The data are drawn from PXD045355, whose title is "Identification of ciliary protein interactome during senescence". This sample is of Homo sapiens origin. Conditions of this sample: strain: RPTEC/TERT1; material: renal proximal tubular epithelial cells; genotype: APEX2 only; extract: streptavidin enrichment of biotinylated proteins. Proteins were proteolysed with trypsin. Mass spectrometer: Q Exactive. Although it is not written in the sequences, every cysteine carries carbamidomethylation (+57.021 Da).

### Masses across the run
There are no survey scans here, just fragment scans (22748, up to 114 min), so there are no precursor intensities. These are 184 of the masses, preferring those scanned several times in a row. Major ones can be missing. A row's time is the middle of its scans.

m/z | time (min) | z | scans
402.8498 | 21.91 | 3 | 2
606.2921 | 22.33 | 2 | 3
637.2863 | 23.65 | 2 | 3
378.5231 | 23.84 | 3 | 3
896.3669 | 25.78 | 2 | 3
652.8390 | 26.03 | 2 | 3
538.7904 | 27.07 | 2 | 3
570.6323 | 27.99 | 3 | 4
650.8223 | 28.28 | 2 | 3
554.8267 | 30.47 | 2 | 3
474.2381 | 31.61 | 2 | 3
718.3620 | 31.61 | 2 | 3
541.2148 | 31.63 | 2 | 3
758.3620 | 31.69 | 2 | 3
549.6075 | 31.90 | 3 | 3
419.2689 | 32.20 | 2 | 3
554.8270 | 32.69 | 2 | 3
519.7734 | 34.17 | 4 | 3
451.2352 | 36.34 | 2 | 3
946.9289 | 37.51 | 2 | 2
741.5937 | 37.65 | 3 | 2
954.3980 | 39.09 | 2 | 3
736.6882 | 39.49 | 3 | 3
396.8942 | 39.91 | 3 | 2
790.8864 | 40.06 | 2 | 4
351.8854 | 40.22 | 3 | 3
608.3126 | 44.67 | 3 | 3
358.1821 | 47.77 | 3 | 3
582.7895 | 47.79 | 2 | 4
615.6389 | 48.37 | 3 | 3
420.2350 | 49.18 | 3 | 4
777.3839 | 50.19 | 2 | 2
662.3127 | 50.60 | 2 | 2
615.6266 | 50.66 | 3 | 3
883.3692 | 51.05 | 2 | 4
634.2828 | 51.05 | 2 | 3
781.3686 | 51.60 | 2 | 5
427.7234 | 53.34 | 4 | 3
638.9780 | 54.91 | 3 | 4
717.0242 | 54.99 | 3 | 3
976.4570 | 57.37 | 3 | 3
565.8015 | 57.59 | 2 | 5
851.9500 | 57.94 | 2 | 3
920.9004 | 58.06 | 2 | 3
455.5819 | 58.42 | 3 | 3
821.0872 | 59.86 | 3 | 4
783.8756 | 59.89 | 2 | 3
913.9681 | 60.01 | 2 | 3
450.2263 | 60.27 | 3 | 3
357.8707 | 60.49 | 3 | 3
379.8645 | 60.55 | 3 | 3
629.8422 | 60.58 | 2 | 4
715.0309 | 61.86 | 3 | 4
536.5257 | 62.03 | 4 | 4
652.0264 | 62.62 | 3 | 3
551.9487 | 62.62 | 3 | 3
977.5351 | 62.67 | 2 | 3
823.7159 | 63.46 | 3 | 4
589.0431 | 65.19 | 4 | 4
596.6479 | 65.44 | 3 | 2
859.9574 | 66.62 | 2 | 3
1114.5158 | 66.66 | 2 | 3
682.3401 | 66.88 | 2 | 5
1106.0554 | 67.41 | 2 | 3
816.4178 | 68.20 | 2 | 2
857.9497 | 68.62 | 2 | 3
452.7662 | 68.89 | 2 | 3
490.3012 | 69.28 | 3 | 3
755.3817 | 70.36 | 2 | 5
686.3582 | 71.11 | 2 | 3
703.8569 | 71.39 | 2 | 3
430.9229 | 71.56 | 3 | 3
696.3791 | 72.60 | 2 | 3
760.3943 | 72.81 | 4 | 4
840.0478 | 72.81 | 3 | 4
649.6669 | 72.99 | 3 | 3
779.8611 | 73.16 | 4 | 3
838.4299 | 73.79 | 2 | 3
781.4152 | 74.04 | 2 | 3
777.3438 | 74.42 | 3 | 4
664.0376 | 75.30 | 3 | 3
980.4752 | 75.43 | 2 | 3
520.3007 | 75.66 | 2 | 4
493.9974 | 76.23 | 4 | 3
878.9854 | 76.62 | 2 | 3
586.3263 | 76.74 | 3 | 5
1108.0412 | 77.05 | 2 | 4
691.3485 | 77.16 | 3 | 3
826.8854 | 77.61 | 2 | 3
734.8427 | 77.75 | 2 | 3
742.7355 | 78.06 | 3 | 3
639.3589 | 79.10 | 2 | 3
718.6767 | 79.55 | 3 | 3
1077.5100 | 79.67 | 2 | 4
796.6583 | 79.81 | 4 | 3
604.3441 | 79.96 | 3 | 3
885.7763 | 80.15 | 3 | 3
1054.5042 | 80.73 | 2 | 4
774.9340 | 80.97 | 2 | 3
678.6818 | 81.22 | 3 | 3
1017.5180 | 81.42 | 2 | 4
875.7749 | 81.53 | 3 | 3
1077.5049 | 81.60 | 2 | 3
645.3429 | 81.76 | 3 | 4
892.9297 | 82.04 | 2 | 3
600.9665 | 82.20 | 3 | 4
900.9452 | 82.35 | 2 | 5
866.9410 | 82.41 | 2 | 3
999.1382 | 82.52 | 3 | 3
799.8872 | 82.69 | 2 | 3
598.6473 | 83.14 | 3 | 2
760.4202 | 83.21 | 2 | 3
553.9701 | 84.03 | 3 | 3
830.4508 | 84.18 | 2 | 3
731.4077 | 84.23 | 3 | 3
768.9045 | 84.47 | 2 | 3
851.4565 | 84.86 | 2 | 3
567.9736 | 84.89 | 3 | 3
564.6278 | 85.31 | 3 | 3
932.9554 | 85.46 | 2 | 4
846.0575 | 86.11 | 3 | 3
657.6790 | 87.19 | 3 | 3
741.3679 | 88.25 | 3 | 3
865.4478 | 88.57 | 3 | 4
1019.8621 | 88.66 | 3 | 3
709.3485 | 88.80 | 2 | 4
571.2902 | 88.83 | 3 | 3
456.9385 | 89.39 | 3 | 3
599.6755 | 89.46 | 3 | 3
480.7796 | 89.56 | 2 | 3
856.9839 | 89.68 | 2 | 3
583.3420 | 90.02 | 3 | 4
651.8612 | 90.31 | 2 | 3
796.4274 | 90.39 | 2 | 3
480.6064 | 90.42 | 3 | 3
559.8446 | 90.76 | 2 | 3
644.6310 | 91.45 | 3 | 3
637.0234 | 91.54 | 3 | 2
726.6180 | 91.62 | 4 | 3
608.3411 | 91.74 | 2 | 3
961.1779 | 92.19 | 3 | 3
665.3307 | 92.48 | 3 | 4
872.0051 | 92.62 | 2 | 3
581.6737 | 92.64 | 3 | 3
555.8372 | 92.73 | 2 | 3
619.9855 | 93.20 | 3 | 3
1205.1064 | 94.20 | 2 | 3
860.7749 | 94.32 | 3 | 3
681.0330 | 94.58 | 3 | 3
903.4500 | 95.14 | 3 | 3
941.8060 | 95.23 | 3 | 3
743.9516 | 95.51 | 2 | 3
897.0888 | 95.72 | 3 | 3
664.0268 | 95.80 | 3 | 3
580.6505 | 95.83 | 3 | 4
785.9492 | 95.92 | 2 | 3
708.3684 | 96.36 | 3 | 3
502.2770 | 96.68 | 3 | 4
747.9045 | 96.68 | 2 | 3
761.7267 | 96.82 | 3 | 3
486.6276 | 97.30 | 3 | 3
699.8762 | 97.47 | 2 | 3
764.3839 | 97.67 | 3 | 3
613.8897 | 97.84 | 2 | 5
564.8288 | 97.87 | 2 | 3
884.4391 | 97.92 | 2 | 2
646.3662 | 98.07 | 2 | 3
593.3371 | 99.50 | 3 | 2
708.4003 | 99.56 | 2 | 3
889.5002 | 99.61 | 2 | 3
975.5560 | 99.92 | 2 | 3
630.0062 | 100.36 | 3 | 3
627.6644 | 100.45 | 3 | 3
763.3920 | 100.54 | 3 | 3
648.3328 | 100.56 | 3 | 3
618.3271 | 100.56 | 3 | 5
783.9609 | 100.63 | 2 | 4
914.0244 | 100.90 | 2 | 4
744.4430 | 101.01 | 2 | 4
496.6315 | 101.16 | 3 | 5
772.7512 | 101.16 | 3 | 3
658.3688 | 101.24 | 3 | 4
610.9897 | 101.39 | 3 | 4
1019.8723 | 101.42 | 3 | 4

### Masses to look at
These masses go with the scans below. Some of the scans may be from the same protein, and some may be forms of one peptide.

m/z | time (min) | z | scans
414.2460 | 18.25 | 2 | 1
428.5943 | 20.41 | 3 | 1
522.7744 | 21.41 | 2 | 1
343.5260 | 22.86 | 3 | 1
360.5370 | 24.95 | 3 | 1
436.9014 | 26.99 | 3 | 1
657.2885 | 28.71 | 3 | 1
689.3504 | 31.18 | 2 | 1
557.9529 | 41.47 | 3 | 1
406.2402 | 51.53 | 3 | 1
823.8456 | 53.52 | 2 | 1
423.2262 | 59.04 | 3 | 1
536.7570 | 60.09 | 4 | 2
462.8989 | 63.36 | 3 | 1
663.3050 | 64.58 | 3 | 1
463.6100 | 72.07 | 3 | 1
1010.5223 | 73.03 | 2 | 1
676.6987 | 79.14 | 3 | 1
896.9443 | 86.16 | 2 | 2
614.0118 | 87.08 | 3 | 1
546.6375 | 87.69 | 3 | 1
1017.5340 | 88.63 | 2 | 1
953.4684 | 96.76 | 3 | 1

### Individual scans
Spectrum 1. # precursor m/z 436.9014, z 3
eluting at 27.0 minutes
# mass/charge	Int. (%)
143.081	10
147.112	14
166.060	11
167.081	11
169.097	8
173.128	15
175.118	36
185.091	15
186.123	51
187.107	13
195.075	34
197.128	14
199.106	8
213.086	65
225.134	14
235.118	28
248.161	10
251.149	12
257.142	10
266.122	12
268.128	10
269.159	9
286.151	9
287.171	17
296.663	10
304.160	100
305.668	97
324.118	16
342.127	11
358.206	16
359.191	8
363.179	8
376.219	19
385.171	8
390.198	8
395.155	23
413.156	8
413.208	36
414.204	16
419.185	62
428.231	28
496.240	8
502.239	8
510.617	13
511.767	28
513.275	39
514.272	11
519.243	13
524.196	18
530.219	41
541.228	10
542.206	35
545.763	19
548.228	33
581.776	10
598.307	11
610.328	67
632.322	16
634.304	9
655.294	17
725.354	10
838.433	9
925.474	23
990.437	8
What each peak is: 147.112: y_1+, 248.161: y_2+, 376.219: y_3+, 513.275: y_4+, 257.142: y_4++, 610.328: y_5+, 305.668: y_5++, 725.354: y_6+, 363.179: y_6++, 838.433: y_7+, 925.474: y_8+, 511.767: y_9++, 186.123: b_2+, 287.171: b_3+, 358.206: y_3-H2O+, 359.191: y_3-NH3+, 296.663: y_5-H2O++, 169.097: b_2-NH3+, 269.159: b_3-H2O+, 390.198: b_8-NH3++
Top candidate: GKTPSLDPHQTK
Est. probability: 0.99
Protein: Signal transducer and activator of transcription 2 (STAT2, P52630)

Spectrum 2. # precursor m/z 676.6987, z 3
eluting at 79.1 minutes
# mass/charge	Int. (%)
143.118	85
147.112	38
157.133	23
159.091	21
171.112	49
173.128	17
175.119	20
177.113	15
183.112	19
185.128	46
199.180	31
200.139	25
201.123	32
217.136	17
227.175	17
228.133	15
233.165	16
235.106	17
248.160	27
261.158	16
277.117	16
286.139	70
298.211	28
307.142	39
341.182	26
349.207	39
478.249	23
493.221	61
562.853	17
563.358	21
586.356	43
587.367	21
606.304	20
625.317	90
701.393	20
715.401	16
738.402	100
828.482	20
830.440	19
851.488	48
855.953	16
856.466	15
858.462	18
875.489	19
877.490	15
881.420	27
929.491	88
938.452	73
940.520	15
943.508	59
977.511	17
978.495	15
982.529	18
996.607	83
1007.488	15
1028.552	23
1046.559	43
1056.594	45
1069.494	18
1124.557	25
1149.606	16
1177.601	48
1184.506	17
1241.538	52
What each peak is: 147.112: y_1+, 248.160: y_2+, 349.207: y_3+, 478.249: y_4+, 625.317: y_5+, 738.402: y_6+, 851.488: y_7+, 982.529: y_8+, 855.953: y_15++, 929.491: y_16++, 171.112: b_2+, 587.367: b_5+, 1046.559: b_10+, 1177.601: b_11+, 1028.552: b_10-H2O+, 143.118: a_2+, 1149.606: a_11+
Top candidate: AVFLRPSSSTMILFETTK
Est. probability: 0.99
Protein: Uncharacterized protein KIAA1671 (KIAA1671, Q9BY89)

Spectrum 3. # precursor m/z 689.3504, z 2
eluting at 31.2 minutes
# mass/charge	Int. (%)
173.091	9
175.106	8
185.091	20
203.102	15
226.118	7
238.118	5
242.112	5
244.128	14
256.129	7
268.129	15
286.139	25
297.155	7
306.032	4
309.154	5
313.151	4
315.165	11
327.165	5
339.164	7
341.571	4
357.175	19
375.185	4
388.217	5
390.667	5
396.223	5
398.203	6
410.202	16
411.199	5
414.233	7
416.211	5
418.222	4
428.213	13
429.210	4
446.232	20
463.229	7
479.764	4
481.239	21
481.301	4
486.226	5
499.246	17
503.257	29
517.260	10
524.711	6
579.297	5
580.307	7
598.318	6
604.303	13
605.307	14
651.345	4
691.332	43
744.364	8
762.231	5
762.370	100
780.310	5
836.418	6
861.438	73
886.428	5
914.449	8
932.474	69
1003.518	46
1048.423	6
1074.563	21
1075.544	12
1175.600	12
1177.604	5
What each peak is: 503.257: y_5+, 604.303: y_6+, 691.332: y_7+, 762.370: y_8+, 861.438: y_9+, 1003.518: y_11+, 1074.563: y_12+, 1175.600: y_13+, 203.102: b_2+, 375.185: b_4+, 446.232: b_5+, 517.260: b_6+, 932.474: b_11+, 429.210: y_4-NH3+, 486.226: y_5-NH3+, 744.364: y_8-H2O+, 579.297: y_13-H2O++, 185.091: b_2-H2O+, 286.139: b_3-H2O+, 357.175: b_4-H2O+, 428.213: b_5-H2O+, 499.246: b_6-H2O+, 598.318: b_7-H2O+, 914.449: b_11-H2O+, 175.106: a_2+, 173.091: TA internal, 226.118: TAA-H2O internal, 238.118: TGP-H2O internal, 242.112: GPS internal, 244.128: TAA internal, 256.129: TGP internal, 315.165: TAAA internal
Top candidate: TTTAAAVASTGPSSR
Est. probability: 0.99
Protein: Microtubule-associated protein 4 (MAP4, P27816)

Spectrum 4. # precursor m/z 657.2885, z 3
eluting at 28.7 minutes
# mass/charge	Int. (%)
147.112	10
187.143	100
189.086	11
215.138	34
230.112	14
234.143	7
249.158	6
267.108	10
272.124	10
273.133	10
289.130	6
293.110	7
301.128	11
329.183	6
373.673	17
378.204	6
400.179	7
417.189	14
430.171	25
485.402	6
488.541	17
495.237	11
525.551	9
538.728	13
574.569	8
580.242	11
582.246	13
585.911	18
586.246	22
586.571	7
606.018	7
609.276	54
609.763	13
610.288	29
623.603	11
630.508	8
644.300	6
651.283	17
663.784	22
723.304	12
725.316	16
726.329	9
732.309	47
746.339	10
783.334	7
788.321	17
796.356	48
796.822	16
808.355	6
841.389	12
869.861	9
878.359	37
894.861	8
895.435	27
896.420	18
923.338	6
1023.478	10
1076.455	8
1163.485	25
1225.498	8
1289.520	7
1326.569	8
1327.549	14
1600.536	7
What each peak is: 147.112: y_1+, 234.143: y_2+, 495.237: y_5+, 609.276: y_6+, 746.339: y_7+, 373.673: y_7++, 417.189: y_8++, 1076.455: y_11+, 538.728: y_11++, 1163.485: y_12+, 582.246: y_12++, 663.784: y_13++, 732.309: y_14++, 796.822: y_15++, 878.359: y_16++, 585.911: y_16+++, 623.603: y_17+++, 215.138: b_2+, 378.204: b_3+, 644.300: b_5+, 723.304: y_14-H2O++, 788.321: y_15-NH3++, 187.143: a_2+, 651.283: precursor-H2O+++, 267.108: EH internal, 273.133: HY-CO internal, 293.110: YE internal, 301.128: HY internal, 430.171: YEH internal, 586.246: y_16+++ isotope
Top candidate: TLYEHYSGGESHNSSSSK
Est. probability: 0.99
Protein: Dual specificity protein kinase TTK (TTK, P33981)

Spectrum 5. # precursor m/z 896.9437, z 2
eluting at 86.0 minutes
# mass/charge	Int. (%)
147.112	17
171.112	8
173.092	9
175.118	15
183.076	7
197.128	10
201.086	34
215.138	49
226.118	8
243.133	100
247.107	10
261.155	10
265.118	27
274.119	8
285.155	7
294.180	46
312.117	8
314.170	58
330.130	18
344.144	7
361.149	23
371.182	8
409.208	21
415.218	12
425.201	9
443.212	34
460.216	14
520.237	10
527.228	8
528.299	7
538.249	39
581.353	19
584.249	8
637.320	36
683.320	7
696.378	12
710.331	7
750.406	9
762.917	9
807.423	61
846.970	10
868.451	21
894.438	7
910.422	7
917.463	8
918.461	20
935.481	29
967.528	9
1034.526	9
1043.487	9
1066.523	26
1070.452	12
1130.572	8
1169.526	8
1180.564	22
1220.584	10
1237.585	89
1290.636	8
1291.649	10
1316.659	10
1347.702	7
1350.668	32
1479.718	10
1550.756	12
What each peak is: 147.112: y_1+, 294.180: y_2+, 409.208: y_3+, 538.249: y_4+, 637.320: y_5+, 750.406: y_6+, 807.423: y_7+, 935.481: y_8+, 1066.523: y_9+, 1180.564: y_10+, 1237.585: y_11+, 1350.668: y_12+, 1479.718: y_13+, 1550.756: y_14+, 243.133: b_2+, 314.170: b_3+, 443.212: b_4+, 1043.487: b_10+, 520.237: y_4-H2O+, 917.463: y_8-H2O+, 918.461: y_8-NH3+, 425.201: b_4-H2O+, 710.331: b_7-NH3+, 215.138: a_2+, 415.218: a_4+, 171.112: LG internal, 173.092: EA-CO internal, 183.076: EA-H2O internal, 201.086: EA internal, 285.155: LGN internal, 312.117: EAE-H2O internal, 330.130: EAE internal, 344.144: VED internal
Top candidate: LEAELGNMQGLVEDFK
Est. probability: 0.99
Protein: Keratin, type II cytoskeletal 8 (KRT8, P05787) (or a close relative)

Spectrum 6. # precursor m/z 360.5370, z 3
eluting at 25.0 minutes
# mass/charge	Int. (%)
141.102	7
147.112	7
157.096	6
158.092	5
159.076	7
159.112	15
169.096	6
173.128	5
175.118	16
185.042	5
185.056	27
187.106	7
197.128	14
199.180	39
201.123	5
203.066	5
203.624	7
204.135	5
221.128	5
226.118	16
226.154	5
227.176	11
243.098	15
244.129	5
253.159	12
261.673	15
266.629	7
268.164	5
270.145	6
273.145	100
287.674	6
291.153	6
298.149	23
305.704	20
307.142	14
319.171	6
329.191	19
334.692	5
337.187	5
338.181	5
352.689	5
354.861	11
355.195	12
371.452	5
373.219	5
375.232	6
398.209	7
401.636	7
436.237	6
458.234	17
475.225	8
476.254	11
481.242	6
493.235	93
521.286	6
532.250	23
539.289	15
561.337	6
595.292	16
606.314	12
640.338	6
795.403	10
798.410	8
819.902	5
What each peak is: 175.118: y_1+, 329.191: y_3+, 458.234: y_4+, 595.292: y_5+, 298.149: y_5++, 795.403: y_7+, 398.209: y_7++, 476.254: y_9++, 158.092: y_1-NH3+, 169.096: b_2-NH3+, 268.164: b_3-NH3+, 355.195: b_4-NH3+, 354.861: precursor-NH3+++
Top candidate: KGVSIHEGPR
Est. probability: 0.99
Protein: Ankyrin repeat and SAM domain-containing protein 3 (ANKS3, Q6ZW76)

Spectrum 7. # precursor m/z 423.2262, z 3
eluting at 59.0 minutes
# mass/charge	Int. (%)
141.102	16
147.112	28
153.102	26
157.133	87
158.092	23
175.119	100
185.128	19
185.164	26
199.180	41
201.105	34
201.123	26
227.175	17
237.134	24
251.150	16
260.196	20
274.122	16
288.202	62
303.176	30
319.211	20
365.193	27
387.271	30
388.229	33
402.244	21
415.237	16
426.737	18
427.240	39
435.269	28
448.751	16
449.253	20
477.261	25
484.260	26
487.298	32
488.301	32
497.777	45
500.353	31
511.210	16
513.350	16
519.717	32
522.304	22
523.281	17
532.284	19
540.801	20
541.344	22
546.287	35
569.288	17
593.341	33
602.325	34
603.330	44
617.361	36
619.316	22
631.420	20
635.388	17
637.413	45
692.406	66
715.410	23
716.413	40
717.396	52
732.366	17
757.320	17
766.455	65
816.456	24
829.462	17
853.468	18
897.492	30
What each peak is: 175.119: y_1+, 387.271: y_3+, 500.353: y_4+, 637.413: y_5+, 319.211: y_5++, 766.455: y_6+, 897.492: y_7+, 449.253: y_7++, 497.777: y_8++, 274.122: b_2+, 158.092: y_1-NH3+
Top candidate: ICPMEHILVR
Est. probability: 0.98
Protein: Condensin-2 complex subunit G2 (NCAPG2, Q86XI2)

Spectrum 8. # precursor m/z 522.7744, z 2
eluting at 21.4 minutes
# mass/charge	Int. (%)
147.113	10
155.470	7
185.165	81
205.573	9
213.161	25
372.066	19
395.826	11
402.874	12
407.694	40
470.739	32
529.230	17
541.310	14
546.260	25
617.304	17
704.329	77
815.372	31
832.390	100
What each peak is: 546.260: y_4+, 617.304: y_5+, 704.329: y_6+, 832.390: y_7+, 213.161: b_2+, 529.230: y_4-NH3+, 815.372: y_7-NH3+, 407.694: y_7-H2O++, 185.165: a_2+
Top candidate: LVQSAQNER
Est. probability: 0.99
Protein: Outer kinetochore KNL1 complex subunit KNL1 (KNL1, Q8NG31)

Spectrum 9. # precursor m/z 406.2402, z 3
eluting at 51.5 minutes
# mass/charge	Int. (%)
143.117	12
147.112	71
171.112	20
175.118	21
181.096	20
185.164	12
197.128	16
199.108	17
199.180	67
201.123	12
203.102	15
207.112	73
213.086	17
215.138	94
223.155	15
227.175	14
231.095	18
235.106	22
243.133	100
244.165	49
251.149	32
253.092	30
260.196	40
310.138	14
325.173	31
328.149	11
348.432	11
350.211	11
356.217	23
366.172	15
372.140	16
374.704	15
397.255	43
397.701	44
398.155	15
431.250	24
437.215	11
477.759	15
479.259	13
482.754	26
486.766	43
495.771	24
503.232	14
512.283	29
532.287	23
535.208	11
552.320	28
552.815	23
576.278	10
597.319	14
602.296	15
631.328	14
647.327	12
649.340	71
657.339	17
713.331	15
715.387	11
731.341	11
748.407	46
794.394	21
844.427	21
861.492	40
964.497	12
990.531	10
What each peak is: 147.112: y_1+, 260.196: y_2+, 397.255: y_3+, 512.283: y_4+, 649.340: y_5+, 325.173: y_5++, 748.407: y_6+, 374.704: y_6++, 861.492: y_7+, 431.250: y_7++, 990.531: y_8+, 495.771: y_8++, 227.175: b_2+, 356.217: b_3+, 479.259: b_8++, 631.328: y_5-H2O+, 486.766: y_8-H2O++, 199.180: a_2+, 503.232: HDHL internal
Top candidate: ILELVHDHLK
Est. probability: 0.99
Protein: Signal transducer and activator of transcription 2 (STAT2, P52630)

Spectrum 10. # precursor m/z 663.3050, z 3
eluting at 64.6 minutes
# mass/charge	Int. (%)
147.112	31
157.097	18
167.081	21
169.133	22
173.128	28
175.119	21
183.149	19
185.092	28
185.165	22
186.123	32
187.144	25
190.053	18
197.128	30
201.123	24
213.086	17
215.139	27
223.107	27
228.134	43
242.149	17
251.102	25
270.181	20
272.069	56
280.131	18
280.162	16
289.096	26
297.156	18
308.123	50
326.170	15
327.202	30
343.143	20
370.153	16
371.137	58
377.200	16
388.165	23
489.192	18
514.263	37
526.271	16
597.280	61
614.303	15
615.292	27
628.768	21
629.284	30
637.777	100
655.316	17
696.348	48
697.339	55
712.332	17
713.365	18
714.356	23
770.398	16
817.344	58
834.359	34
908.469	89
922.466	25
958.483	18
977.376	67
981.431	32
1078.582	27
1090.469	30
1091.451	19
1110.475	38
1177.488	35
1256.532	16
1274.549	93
What each peak is: 147.112: y_1+, 377.200: y_3+, 514.263: y_4+, 629.284: y_5+, 817.344: y_7+, 977.376: y_8+, 489.192: y_8++, 1090.469: y_9+, 1177.488: y_10+, 1274.549: y_11+, 637.777: y_11++, 289.096: b_2+, 388.165: b_3+, 615.292: b_5+, 714.356: b_6+, 1256.532: y_11-H2O+, 628.768: y_11-H2O++, 272.069: b_2-NH3+, 370.153: b_3-H2O+, 371.137: b_3-NH3+, 597.280: b_5-H2O+, 696.348: b_6-H2O+, 697.339: b_6-NH3+, 157.097: PS-CO internal, 167.081: PS-H2O internal, 169.133: VP-CO internal, 173.128: SL-CO internal, 185.092: PS internal, 197.128: VP internal, 201.123: SL internal, 228.134: IN internal, 327.202: VIN internal
Top candidate: QCVINVPSLCGMDHTEK
Est. probability: 0.99
Protein: Protein kinase C alpha type (PRKCA, P17252)

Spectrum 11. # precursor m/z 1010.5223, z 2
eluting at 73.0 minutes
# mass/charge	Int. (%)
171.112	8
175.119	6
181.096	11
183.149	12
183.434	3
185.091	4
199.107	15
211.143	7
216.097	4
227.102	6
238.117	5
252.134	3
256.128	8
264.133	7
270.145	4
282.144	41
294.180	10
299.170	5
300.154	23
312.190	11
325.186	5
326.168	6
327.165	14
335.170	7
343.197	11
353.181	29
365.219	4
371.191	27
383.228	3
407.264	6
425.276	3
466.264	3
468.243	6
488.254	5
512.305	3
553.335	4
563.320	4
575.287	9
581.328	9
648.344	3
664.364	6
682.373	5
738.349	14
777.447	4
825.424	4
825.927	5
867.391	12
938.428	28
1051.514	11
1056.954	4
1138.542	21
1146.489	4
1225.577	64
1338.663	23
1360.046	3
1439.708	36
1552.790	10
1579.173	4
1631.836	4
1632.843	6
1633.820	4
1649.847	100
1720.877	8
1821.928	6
What each peak is: 175.119: y_1+, 488.254: y_4+, 575.287: y_5+, 738.349: y_6+, 867.391: y_7+, 938.428: y_8+, 1051.514: y_9+, 1138.542: y_10+, 1225.577: y_11+, 1338.663: y_12+, 1439.708: y_13+, 1552.790: y_14+, 1649.847: y_15+, 825.424: y_15++, 1720.877: y_16+, 1821.928: y_17+, 199.107: b_2+, 300.154: b_3+, 371.191: b_4+, 468.243: b_5+, 581.328: b_6+, 682.373: b_7+, 1631.836: y_15-H2O+, 181.096: b_2-H2O+, 282.144: b_3-H2O+, 353.181: b_4-H2O+, 563.320: b_6-H2O+, 664.364: b_7-H2O+, 777.447: b_8-H2O+, 171.112: a_2+, 343.197: a_4+, 553.335: a_6+, 183.149: PI-CO internal, 211.143: PI internal, 252.134: TAP-H2O internal, 270.145: TAP internal, 294.180: PIT-H2O internal, 312.190: PIT internal, 383.228: TAPI internal, 425.276: PITI internal, 512.305: PITIS internal, 825.927: y_15++ isotope, 1632.843: y_15-H2O+ isotope
Top candidate: PTTAPITISSLAEYSNQAR
Est. probability: 0.90

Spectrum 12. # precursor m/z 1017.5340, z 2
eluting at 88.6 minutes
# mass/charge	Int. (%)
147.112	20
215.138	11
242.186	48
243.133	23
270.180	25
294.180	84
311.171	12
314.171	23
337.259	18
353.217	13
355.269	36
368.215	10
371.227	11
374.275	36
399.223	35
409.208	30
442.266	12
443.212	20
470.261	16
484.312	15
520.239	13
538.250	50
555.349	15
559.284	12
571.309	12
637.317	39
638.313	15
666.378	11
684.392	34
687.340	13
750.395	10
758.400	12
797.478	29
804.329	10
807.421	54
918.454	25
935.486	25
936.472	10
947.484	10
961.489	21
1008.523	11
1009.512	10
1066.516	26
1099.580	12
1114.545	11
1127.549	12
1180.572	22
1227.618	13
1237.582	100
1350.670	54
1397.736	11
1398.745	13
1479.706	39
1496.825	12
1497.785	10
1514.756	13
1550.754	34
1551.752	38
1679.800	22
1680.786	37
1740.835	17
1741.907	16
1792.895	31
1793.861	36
Against scan 5, this peptide measures about 241.18 Da heavier. Shared peaks include scan 5's y_7+, y_8+, y_9+, y_10+, y_11+, y_12+, y_13+ and y_14+. Shifted by that mass: scan 5's b_2+ to 484.312 (b_4+ here), b_3+ to 555.349 (b_5+ here), b_4+ to 684.392 (b_6+ here).
What each peak is: 147.112: y_1+, 294.180: y_2+, 409.208: y_3+, 538.250: y_4+, 637.317: y_5+, 750.395: y_6+, 807.421: y_7+, 935.486: y_8+, 1066.516: y_9+, 1180.572: y_10+, 1237.582: y_11+, 1350.670: y_12+, 1479.706: y_13+, 1550.754: y_14+, 1679.800: y_15+, 1792.895: y_16+, 242.186: b_2+, 355.269: b_3+, 484.312: b_4+, 555.349: b_5+, 684.392: b_6+, 797.478: b_7+, 1099.580: b_10+, 1227.618: b_11+, 1397.736: b_13+, 1496.825: b_14+, 520.239: y_4-H2O+, 918.454: y_8-NH3+, 337.259: b_3-H2O+, 666.378: b_6-H2O+, 1008.523: precursor-H2O++, 215.138: LE-CO internal, 243.133: LE internal, 270.180: GLV internal, 314.171: LEA internal, 353.217: KLE-H2O internal, 371.227: KLE internal, 399.223: GLVE internal, 442.266: KLEA internal, 443.212: LEAE internal, 1398.745: b_13+ isotope, 1551.752: y_14+ isotope
Top candidate: LKLEAELGNMQGLVEDFK
Est. probability: 0.99
Protein: Keratin, type II cytoskeletal 8 (KRT8, P05787) (or a close relative)

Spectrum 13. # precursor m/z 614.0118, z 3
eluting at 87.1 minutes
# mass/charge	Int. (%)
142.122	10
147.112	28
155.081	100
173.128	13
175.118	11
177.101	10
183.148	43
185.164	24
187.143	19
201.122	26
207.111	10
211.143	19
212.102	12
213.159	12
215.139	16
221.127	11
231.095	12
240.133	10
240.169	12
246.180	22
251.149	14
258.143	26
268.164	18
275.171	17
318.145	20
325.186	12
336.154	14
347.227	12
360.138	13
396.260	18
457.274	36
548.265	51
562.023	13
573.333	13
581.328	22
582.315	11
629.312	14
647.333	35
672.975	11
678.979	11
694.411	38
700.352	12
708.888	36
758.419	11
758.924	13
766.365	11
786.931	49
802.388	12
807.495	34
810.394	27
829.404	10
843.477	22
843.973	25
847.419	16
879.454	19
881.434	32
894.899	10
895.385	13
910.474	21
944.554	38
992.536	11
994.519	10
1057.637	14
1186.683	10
What each peak is: 147.112: y_1+, 246.180: y_2+, 347.227: y_3+, 581.328: y_5+, 694.411: y_6+, 807.495: y_7+, 944.554: y_8+, 1057.637: y_9+, 1186.683: y_10+, 708.888: y_12++, 758.419: y_13++, 786.931: y_14++, 843.477: y_15++, 155.081: b_2+, 268.164: b_3+, 325.186: b_4+, 240.169: a_3+, 240.133: GVT-H2O internal, 258.143: GVT internal, 318.145: SFT-H2O internal, 336.154: SFT internal, 360.138: TEE internal, 758.924: y_13++ isotope, 843.973: y_15++ isotope
Top candidate: GPLGVTEELHIISFTVK
Est. probability: 0.99
Protein: Signal transducer and activator of transcription 2 (STAT2, P52630)

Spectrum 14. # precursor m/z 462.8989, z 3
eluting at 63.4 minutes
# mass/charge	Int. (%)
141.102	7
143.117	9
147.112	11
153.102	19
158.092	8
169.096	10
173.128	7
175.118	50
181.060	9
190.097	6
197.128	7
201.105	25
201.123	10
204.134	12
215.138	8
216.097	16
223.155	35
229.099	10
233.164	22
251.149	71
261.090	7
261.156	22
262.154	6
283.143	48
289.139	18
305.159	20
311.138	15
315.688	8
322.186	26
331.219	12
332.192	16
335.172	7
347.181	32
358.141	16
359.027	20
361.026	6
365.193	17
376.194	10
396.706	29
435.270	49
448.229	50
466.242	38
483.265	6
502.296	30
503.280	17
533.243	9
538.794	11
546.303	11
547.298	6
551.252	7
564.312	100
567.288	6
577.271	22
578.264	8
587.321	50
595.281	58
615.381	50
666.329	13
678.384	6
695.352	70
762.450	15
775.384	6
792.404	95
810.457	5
What each peak is: 175.118: y_1+, 322.186: y_2+, 435.270: y_3+, 564.312: y_4+, 695.352: y_5+, 792.404: y_6+, 396.706: y_6++, 251.149: b_2+, 365.193: b_3+, 466.242: b_4+, 595.281: b_5+, 158.092: y_1-NH3+, 305.159: y_2-NH3+, 546.303: y_4-H2O+, 775.384: y_6-NH3+, 347.181: b_3-H2O+, 448.229: b_4-H2O+, 577.271: b_5-H2O+, 289.139: b_5-H2O++, 223.155: a_2+, 567.288: a_5+, 201.105: PM-CO internal, 216.097: NT internal, 229.099: PM internal, 261.090: ME internal, 358.141: EPM internal
Top candidate: HLNTEPMEIFR
Est. probability: 0.99
Protein: Signal transducer and activator of transcription 2 (STAT2, P52630)

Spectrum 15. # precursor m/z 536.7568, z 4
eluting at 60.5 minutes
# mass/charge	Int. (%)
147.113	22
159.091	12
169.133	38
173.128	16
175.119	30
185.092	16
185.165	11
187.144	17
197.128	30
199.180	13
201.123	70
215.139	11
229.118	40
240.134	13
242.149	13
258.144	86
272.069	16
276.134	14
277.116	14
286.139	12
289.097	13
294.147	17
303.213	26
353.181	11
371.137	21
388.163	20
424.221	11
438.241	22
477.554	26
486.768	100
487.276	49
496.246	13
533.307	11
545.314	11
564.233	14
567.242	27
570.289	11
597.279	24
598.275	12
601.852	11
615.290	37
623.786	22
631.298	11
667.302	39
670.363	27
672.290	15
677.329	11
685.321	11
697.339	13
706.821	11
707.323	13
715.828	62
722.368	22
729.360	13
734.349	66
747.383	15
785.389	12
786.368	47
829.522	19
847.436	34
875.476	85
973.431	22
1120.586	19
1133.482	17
Against scan 10, the neutral mass is about 156.10 Da heavier. Shared peaks include that scan's b_2+, b_3+ and b_5+. Moved by the same mass: that scan's y_1+ to 303.213 (y_2+ here), y_3+ to 533.307 (y_4+ here), y_4+ to 670.363 (y_5+ here), y_5+ to 785.389 (y_6+ here), y_8+ to 1133.482 (y_9+ here).
What each peak is: 175.119: y_1+, 303.213: y_2+, 533.307: y_4+, 670.363: y_5+, 785.389: y_6+, 1133.482: y_9+, 567.242: y_9++, 623.786: y_10++, 667.302: y_11++, 715.828: y_12++, 477.554: y_12+++, 289.097: b_2+, 388.163: b_3+, 615.290: b_5+, 706.821: y_12-H2O++, 272.069: b_2-NH3+, 371.137: b_3-NH3+, 597.279: b_5-H2O+, 697.339: b_6-NH3+, 707.323: y_12-H2O++ isotope
Top candidate: QCVINVPSLCGMDHTEKR
Est. probability: 0.99
Protein: Protein kinase C alpha type (PRKCA, P17252)

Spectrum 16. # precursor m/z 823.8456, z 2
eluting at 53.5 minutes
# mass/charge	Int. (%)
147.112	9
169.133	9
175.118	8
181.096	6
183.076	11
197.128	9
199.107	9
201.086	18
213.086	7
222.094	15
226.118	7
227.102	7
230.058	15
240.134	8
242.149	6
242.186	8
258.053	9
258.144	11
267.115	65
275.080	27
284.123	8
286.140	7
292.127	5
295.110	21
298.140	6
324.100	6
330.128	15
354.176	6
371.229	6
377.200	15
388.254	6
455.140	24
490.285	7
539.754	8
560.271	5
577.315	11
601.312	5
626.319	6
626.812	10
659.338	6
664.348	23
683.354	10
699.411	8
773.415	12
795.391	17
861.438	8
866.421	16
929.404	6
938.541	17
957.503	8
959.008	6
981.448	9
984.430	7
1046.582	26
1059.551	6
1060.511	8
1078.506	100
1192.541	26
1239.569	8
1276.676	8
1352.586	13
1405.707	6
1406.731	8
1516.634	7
What each peak is: 147.112: y_1+, 377.200: y_3+, 490.285: y_4+, 577.315: y_5+, 664.348: y_6+, 795.391: y_7+, 866.421: y_8+, 981.448: y_9+, 1078.506: y_10+, 539.754: y_10++, 1192.541: y_11+, 1352.586: y_12+, 295.110: b_2+, 455.140: b_3+, 258.144: y_2-H2O+, 267.115: a_2+, 213.086: PD internal, 275.080: CN internal, 284.123: PDA internal, 324.100: YC internal
Top candidate: MYCNPDAMSSLTEK
Est. probability: 0.99
Protein: Outer kinetochore KNL1 complex subunit KNL1 (KNL1, Q8NG31)

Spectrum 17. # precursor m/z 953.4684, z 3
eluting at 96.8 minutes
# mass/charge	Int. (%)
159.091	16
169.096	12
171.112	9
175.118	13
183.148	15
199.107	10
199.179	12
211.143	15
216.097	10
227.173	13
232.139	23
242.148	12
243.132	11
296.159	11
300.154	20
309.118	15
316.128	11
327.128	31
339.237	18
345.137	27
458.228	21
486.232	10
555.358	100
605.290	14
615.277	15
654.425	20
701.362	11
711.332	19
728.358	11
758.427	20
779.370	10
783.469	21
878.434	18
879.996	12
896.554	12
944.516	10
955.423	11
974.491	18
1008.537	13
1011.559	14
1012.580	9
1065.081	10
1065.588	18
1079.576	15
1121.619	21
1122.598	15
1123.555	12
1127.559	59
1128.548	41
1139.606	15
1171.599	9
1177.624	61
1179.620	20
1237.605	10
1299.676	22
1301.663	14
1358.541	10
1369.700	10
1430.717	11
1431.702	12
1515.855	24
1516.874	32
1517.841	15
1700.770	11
What each peak is: 175.118: y_1+, 232.139: y_2+, 555.358: y_5+, 654.425: y_6+, 783.469: y_7+, 896.554: y_8+, 1299.676: y_11+, 1430.717: y_12+, 1127.559: y_21++, 345.137: b_3+, 605.290: b_5+, 1121.619: y_10-H2O+, 327.128: b_3-H2O+, 216.097: TGG internal, 296.159: PPT internal
Top candidate: ESQIFPPTTGGAELMCQDLEVPLLGR
Est. probability: 0.90
Protein: Cytosolic Fe-S cluster assembly factor NUBP1 (NUBP1, P53384)
Looks chimeric with: IGEWELIQESGVPLKPLFGPGYTGIR [z=3] - 171.112: b_2+, 300.154: b_3+, 486.232: b_4+, 615.277: b_5+, 728.358: b_6+, 1177.624: y_11+, 1515.855: y_14+

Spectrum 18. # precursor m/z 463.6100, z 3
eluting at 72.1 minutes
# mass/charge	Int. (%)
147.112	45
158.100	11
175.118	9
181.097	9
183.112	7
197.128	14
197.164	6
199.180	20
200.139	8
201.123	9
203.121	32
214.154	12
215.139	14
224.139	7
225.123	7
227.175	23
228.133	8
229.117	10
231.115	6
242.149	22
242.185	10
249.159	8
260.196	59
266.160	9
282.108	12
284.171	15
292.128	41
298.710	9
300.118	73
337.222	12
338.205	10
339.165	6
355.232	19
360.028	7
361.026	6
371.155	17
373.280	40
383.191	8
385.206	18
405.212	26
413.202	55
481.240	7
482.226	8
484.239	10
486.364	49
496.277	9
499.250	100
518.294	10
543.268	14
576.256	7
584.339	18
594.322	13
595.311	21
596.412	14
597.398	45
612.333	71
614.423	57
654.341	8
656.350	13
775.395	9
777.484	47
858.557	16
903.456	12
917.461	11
What each peak is: 147.112: y_1+, 260.196: y_2+, 373.280: y_3+, 486.364: y_4+, 614.423: y_5+, 777.484: y_6+, 200.139: b_2+, 499.250: b_5+, 612.333: b_6+, 775.395: b_7+, 903.456: b_8+, 242.185: y_2-H2O+, 597.398: y_5-NH3+, 183.112: b_2-NH3+, 481.240: b_5-H2O+, 482.226: b_5-NH3+, 594.322: b_6-H2O+, 595.311: b_6-NH3+, 584.339: a_6+, 199.180: II-CO internal, 201.123: DL-CO internal, 214.154: QI-CO internal, 227.175: II internal, 229.117: DL internal, 242.149: QI internal, 282.108: PSD-H2O internal, 292.128: YQ internal, 300.118: PSD internal, 355.232: QII internal, 371.155: APSD internal, 405.212: LYQ internal, 413.202: PSDL internal, 518.294: LYQI internal
Top candidate: KAPSDLYQIILK
Est. probability: 0.99
Protein: Calpain-1 catalytic subunit (CAPN1, P07384)

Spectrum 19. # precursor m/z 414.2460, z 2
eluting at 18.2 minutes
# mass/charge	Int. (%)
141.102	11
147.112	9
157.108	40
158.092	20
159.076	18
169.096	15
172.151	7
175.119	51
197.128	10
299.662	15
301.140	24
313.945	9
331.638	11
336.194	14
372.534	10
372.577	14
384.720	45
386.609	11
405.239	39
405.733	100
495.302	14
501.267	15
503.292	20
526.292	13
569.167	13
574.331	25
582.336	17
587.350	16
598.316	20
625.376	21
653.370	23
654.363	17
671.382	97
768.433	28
What each peak is: 175.119: y_1+, 503.292: y_5+, 574.331: y_6+, 671.382: y_7+, 336.194: y_7++, 495.302: b_5+, 582.336: b_6+, 653.370: b_7+, 157.108: y_1-H2O+, 158.092: y_1-NH3+, 625.376: a_7+, 405.239: precursor-H2O++, 405.733: precursor-NH3++, 141.102: PA-CO internal, 159.076: AS internal, 169.096: PA internal
Top candidate: RPAVASAR
Est. probability: 0.90

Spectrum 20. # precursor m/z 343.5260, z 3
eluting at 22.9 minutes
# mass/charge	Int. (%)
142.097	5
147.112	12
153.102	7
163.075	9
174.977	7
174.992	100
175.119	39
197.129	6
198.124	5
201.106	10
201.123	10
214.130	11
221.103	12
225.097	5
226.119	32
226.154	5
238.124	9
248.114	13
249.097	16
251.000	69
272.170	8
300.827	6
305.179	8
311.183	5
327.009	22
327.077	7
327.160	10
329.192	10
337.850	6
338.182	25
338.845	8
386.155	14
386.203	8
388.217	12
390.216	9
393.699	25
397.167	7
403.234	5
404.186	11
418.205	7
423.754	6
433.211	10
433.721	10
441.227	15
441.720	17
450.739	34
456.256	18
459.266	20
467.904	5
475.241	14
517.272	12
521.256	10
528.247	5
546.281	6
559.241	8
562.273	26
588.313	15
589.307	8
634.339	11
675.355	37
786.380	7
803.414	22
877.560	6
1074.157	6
What each peak is: 175.119: y_1+, 338.182: y_2+, 475.241: y_3+, 238.124: y_3++, 562.273: y_4+, 675.355: y_5+, 803.414: y_6+, 450.739: y_7++, 300.827: y_7+++, 226.154: b_2+, 786.380: y_6-NH3+, 393.699: y_6-NH3++, 337.850: precursor-NH3+++
Top candidate: KPQLSHYR
Est. probability: 0.99
Protein: Uncharacterized protein KIAA1671 (KIAA1671, Q9BY89)

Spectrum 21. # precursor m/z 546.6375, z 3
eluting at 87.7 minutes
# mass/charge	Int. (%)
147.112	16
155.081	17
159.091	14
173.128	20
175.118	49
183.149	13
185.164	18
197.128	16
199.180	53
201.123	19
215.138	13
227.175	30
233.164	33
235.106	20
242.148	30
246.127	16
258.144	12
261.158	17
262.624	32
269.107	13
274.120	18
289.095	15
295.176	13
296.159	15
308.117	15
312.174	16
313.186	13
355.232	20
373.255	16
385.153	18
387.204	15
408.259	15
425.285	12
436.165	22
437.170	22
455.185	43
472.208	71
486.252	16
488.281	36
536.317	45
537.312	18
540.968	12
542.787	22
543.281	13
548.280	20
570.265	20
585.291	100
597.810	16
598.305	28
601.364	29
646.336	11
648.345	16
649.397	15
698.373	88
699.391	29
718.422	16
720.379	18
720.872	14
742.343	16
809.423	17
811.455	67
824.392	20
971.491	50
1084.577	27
What each peak is: 175.118: y_1+, 312.174: y_2+, 472.208: y_3+, 585.291: y_4+, 698.373: y_5+, 811.455: y_6+, 971.491: y_7+, 486.252: y_7++, 1084.577: y_8+, 542.787: y_8++, 313.186: b_3+, 455.185: y_3-NH3+, 598.305: y_9-NH3++, 295.176: b_3-H2O+, 296.159: b_3-NH3+, 408.259: b_4-H2O+, 536.317: b_5-H2O+, 537.312: b_5-NH3+, 649.397: b_6-H2O+, 809.423: b_7-H2O+, 540.968: precursor-NH3+++, 199.180: LL-CO internal, 227.175: LL internal, 242.148: LQ internal, 246.127: LC-CO internal, 274.120: LC internal, 355.232: LLQ internal, 387.204: LCL internal
Top candidate: QALLQLCLLLCHR
Est. probability: 0.99
Protein: Tubulin-specific chaperone D (TBCD, Q9BTW9)

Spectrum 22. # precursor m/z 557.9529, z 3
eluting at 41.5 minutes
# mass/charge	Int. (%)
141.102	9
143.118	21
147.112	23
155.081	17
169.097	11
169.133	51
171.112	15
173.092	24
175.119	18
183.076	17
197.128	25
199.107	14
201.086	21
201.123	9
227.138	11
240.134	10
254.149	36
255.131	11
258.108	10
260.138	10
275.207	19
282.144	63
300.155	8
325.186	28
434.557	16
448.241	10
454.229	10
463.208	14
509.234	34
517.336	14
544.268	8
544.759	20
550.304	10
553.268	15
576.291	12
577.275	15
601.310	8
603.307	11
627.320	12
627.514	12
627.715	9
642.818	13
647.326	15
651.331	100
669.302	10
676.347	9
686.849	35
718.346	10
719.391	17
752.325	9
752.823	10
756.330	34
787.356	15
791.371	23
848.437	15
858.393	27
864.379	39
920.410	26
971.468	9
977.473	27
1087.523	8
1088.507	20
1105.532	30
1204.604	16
What each peak is: 147.112: y_1+, 275.207: y_2+, 517.336: y_4+, 719.391: y_6+, 848.437: y_7+, 977.473: y_8+, 1105.532: y_9+, 553.268: y_9++, 1204.604: y_10+, 651.331: y_11++, 686.849: y_12++, 201.086: b_2+, 300.155: b_3+, 1087.523: y_9-H2O+, 1088.507: y_9-NH3+, 544.268: y_9-H2O++, 544.759: y_9-NH3++, 642.818: y_11-NH3++, 183.076: b_2-H2O+, 282.144: b_3-H2O+, 173.092: a_2+, 141.102: AP-CO internal, 143.118: AV-CO internal, 169.097: AP internal, 169.133: PV-CO internal, 171.112: AV internal, 197.128: PV internal, 258.108: QE internal, 325.186: PVQ internal, 454.229: PVQE internal
Top candidate: EAVAPVQEESDLEKK
Est. probability: 0.99
Protein: Cytoplasmic dynein 1 intermediate chain 2 (DYNC1I2, Q13409)

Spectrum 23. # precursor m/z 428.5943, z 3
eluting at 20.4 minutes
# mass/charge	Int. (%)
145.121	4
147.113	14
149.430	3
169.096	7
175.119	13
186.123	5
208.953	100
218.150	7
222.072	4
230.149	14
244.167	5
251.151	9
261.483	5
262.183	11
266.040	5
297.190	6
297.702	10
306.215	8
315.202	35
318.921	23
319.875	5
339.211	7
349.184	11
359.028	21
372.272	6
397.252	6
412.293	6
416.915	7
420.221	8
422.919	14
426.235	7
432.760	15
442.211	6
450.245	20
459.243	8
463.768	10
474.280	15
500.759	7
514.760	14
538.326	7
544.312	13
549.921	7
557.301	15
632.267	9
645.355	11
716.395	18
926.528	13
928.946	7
What each peak is: 147.113: y_1+, 218.150: y_2+, 315.202: y_3+, 544.312: y_5+, 645.355: y_6+, 716.395: y_7+, 926.528: y_9+, 463.768: y_9++, 230.149: b_2+, 297.190: y_3-H2O+, 426.235: y_4-NH3+, 422.919: precursor-NH3+++
Top candidate: KTKPLATTQPAK
Est. probability: 0.99
Protein: Microtubule-associated protein 4 (MAP4, P27816)

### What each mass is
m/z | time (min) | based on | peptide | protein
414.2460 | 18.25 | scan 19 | RPAVASAR | -
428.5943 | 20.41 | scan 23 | KTKPLATTQPAK | MAP4
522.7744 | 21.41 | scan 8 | LVQSAQNER | KNL1
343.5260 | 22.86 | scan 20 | KPQLSHYR | KIAA1671
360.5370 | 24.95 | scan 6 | KGVSIHEGPR | ANKS3
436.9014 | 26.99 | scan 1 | GKTPSLDPHQTK | STAT2
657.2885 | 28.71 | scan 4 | TLYEHYSGGESHNSSSSK | TTK
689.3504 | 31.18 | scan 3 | TTTAAAVASTGPSSR | MAP4
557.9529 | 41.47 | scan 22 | EAVAPVQEESDLEKK | DYNC1I2
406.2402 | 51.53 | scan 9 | ILELVHDHLK | STAT2
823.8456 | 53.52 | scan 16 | MYCNPDAMSSLTEK | KNL1
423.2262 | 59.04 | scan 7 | ICPMEHILVR | NCAPG2
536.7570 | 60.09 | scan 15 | QCVINVPSLCGMDHTEKR | PRKCA
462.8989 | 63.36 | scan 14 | HLNTEPMEIFR | STAT2
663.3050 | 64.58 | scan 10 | QCVINVPSLCGMDHTEK | PRKCA
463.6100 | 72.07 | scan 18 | KAPSDLYQIILK | CAPN1
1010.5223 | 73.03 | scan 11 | PTTAPITISSLAEYSNQAR | -
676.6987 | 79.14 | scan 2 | AVFLRPSSSTMILFETTK | KIAA1671
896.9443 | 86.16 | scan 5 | LEAELGNMQGLVEDFK | KRT8 (or a close relative)
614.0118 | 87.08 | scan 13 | GPLGVTEELHIISFTVK | STAT2
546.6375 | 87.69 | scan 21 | QALLQLCLLLCHR | TBCD
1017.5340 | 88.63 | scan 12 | LKLEAELGNMQGLVEDFK | KRT8 (or a close relative)
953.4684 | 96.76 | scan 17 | ESQIFPPTTGGAELMCQDLEVPLLGR | NUBP1

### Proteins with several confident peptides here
- Scans 1, 9, 13 and 14: 4 peptides of Signal transducer and activator of transcription 2 (STAT2, P52630). These scans cover residues 183-194, 420-436, 560-569 and 797-807 of its 851 residues.
- Scans 2 and 20: 2 peptides of Uncharacterized protein KIAA1671 (KIAA1671, Q9BY89). These scans cover residues 134-151 and 989-996 of its 1806 residues.
- Scans 3 and 23: 2 peptides of Microtubule-associated protein 4 (MAP4, P27816). These scans cover residues 700-711 and 810-824 of its 1152 residues.
- Scans 5 and 12: 2 peptides of Keratin, type II cytoskeletal 8 (KRT8, P05787). These scans cover residues 159-176 of its 483 residues.
- Scans 8 and 16: 2 peptides of Outer kinetochore KNL1 complex subunit KNL1 (KNL1, Q8NG31). These scans cover residues 488-501 and 2023-2031 of its 2342 residues.
- Scans 10 and 15: 2 peptides of Protein kinase C alpha type (PRKCA, P17252). These scans cover residues 142-159 of its 672 residues.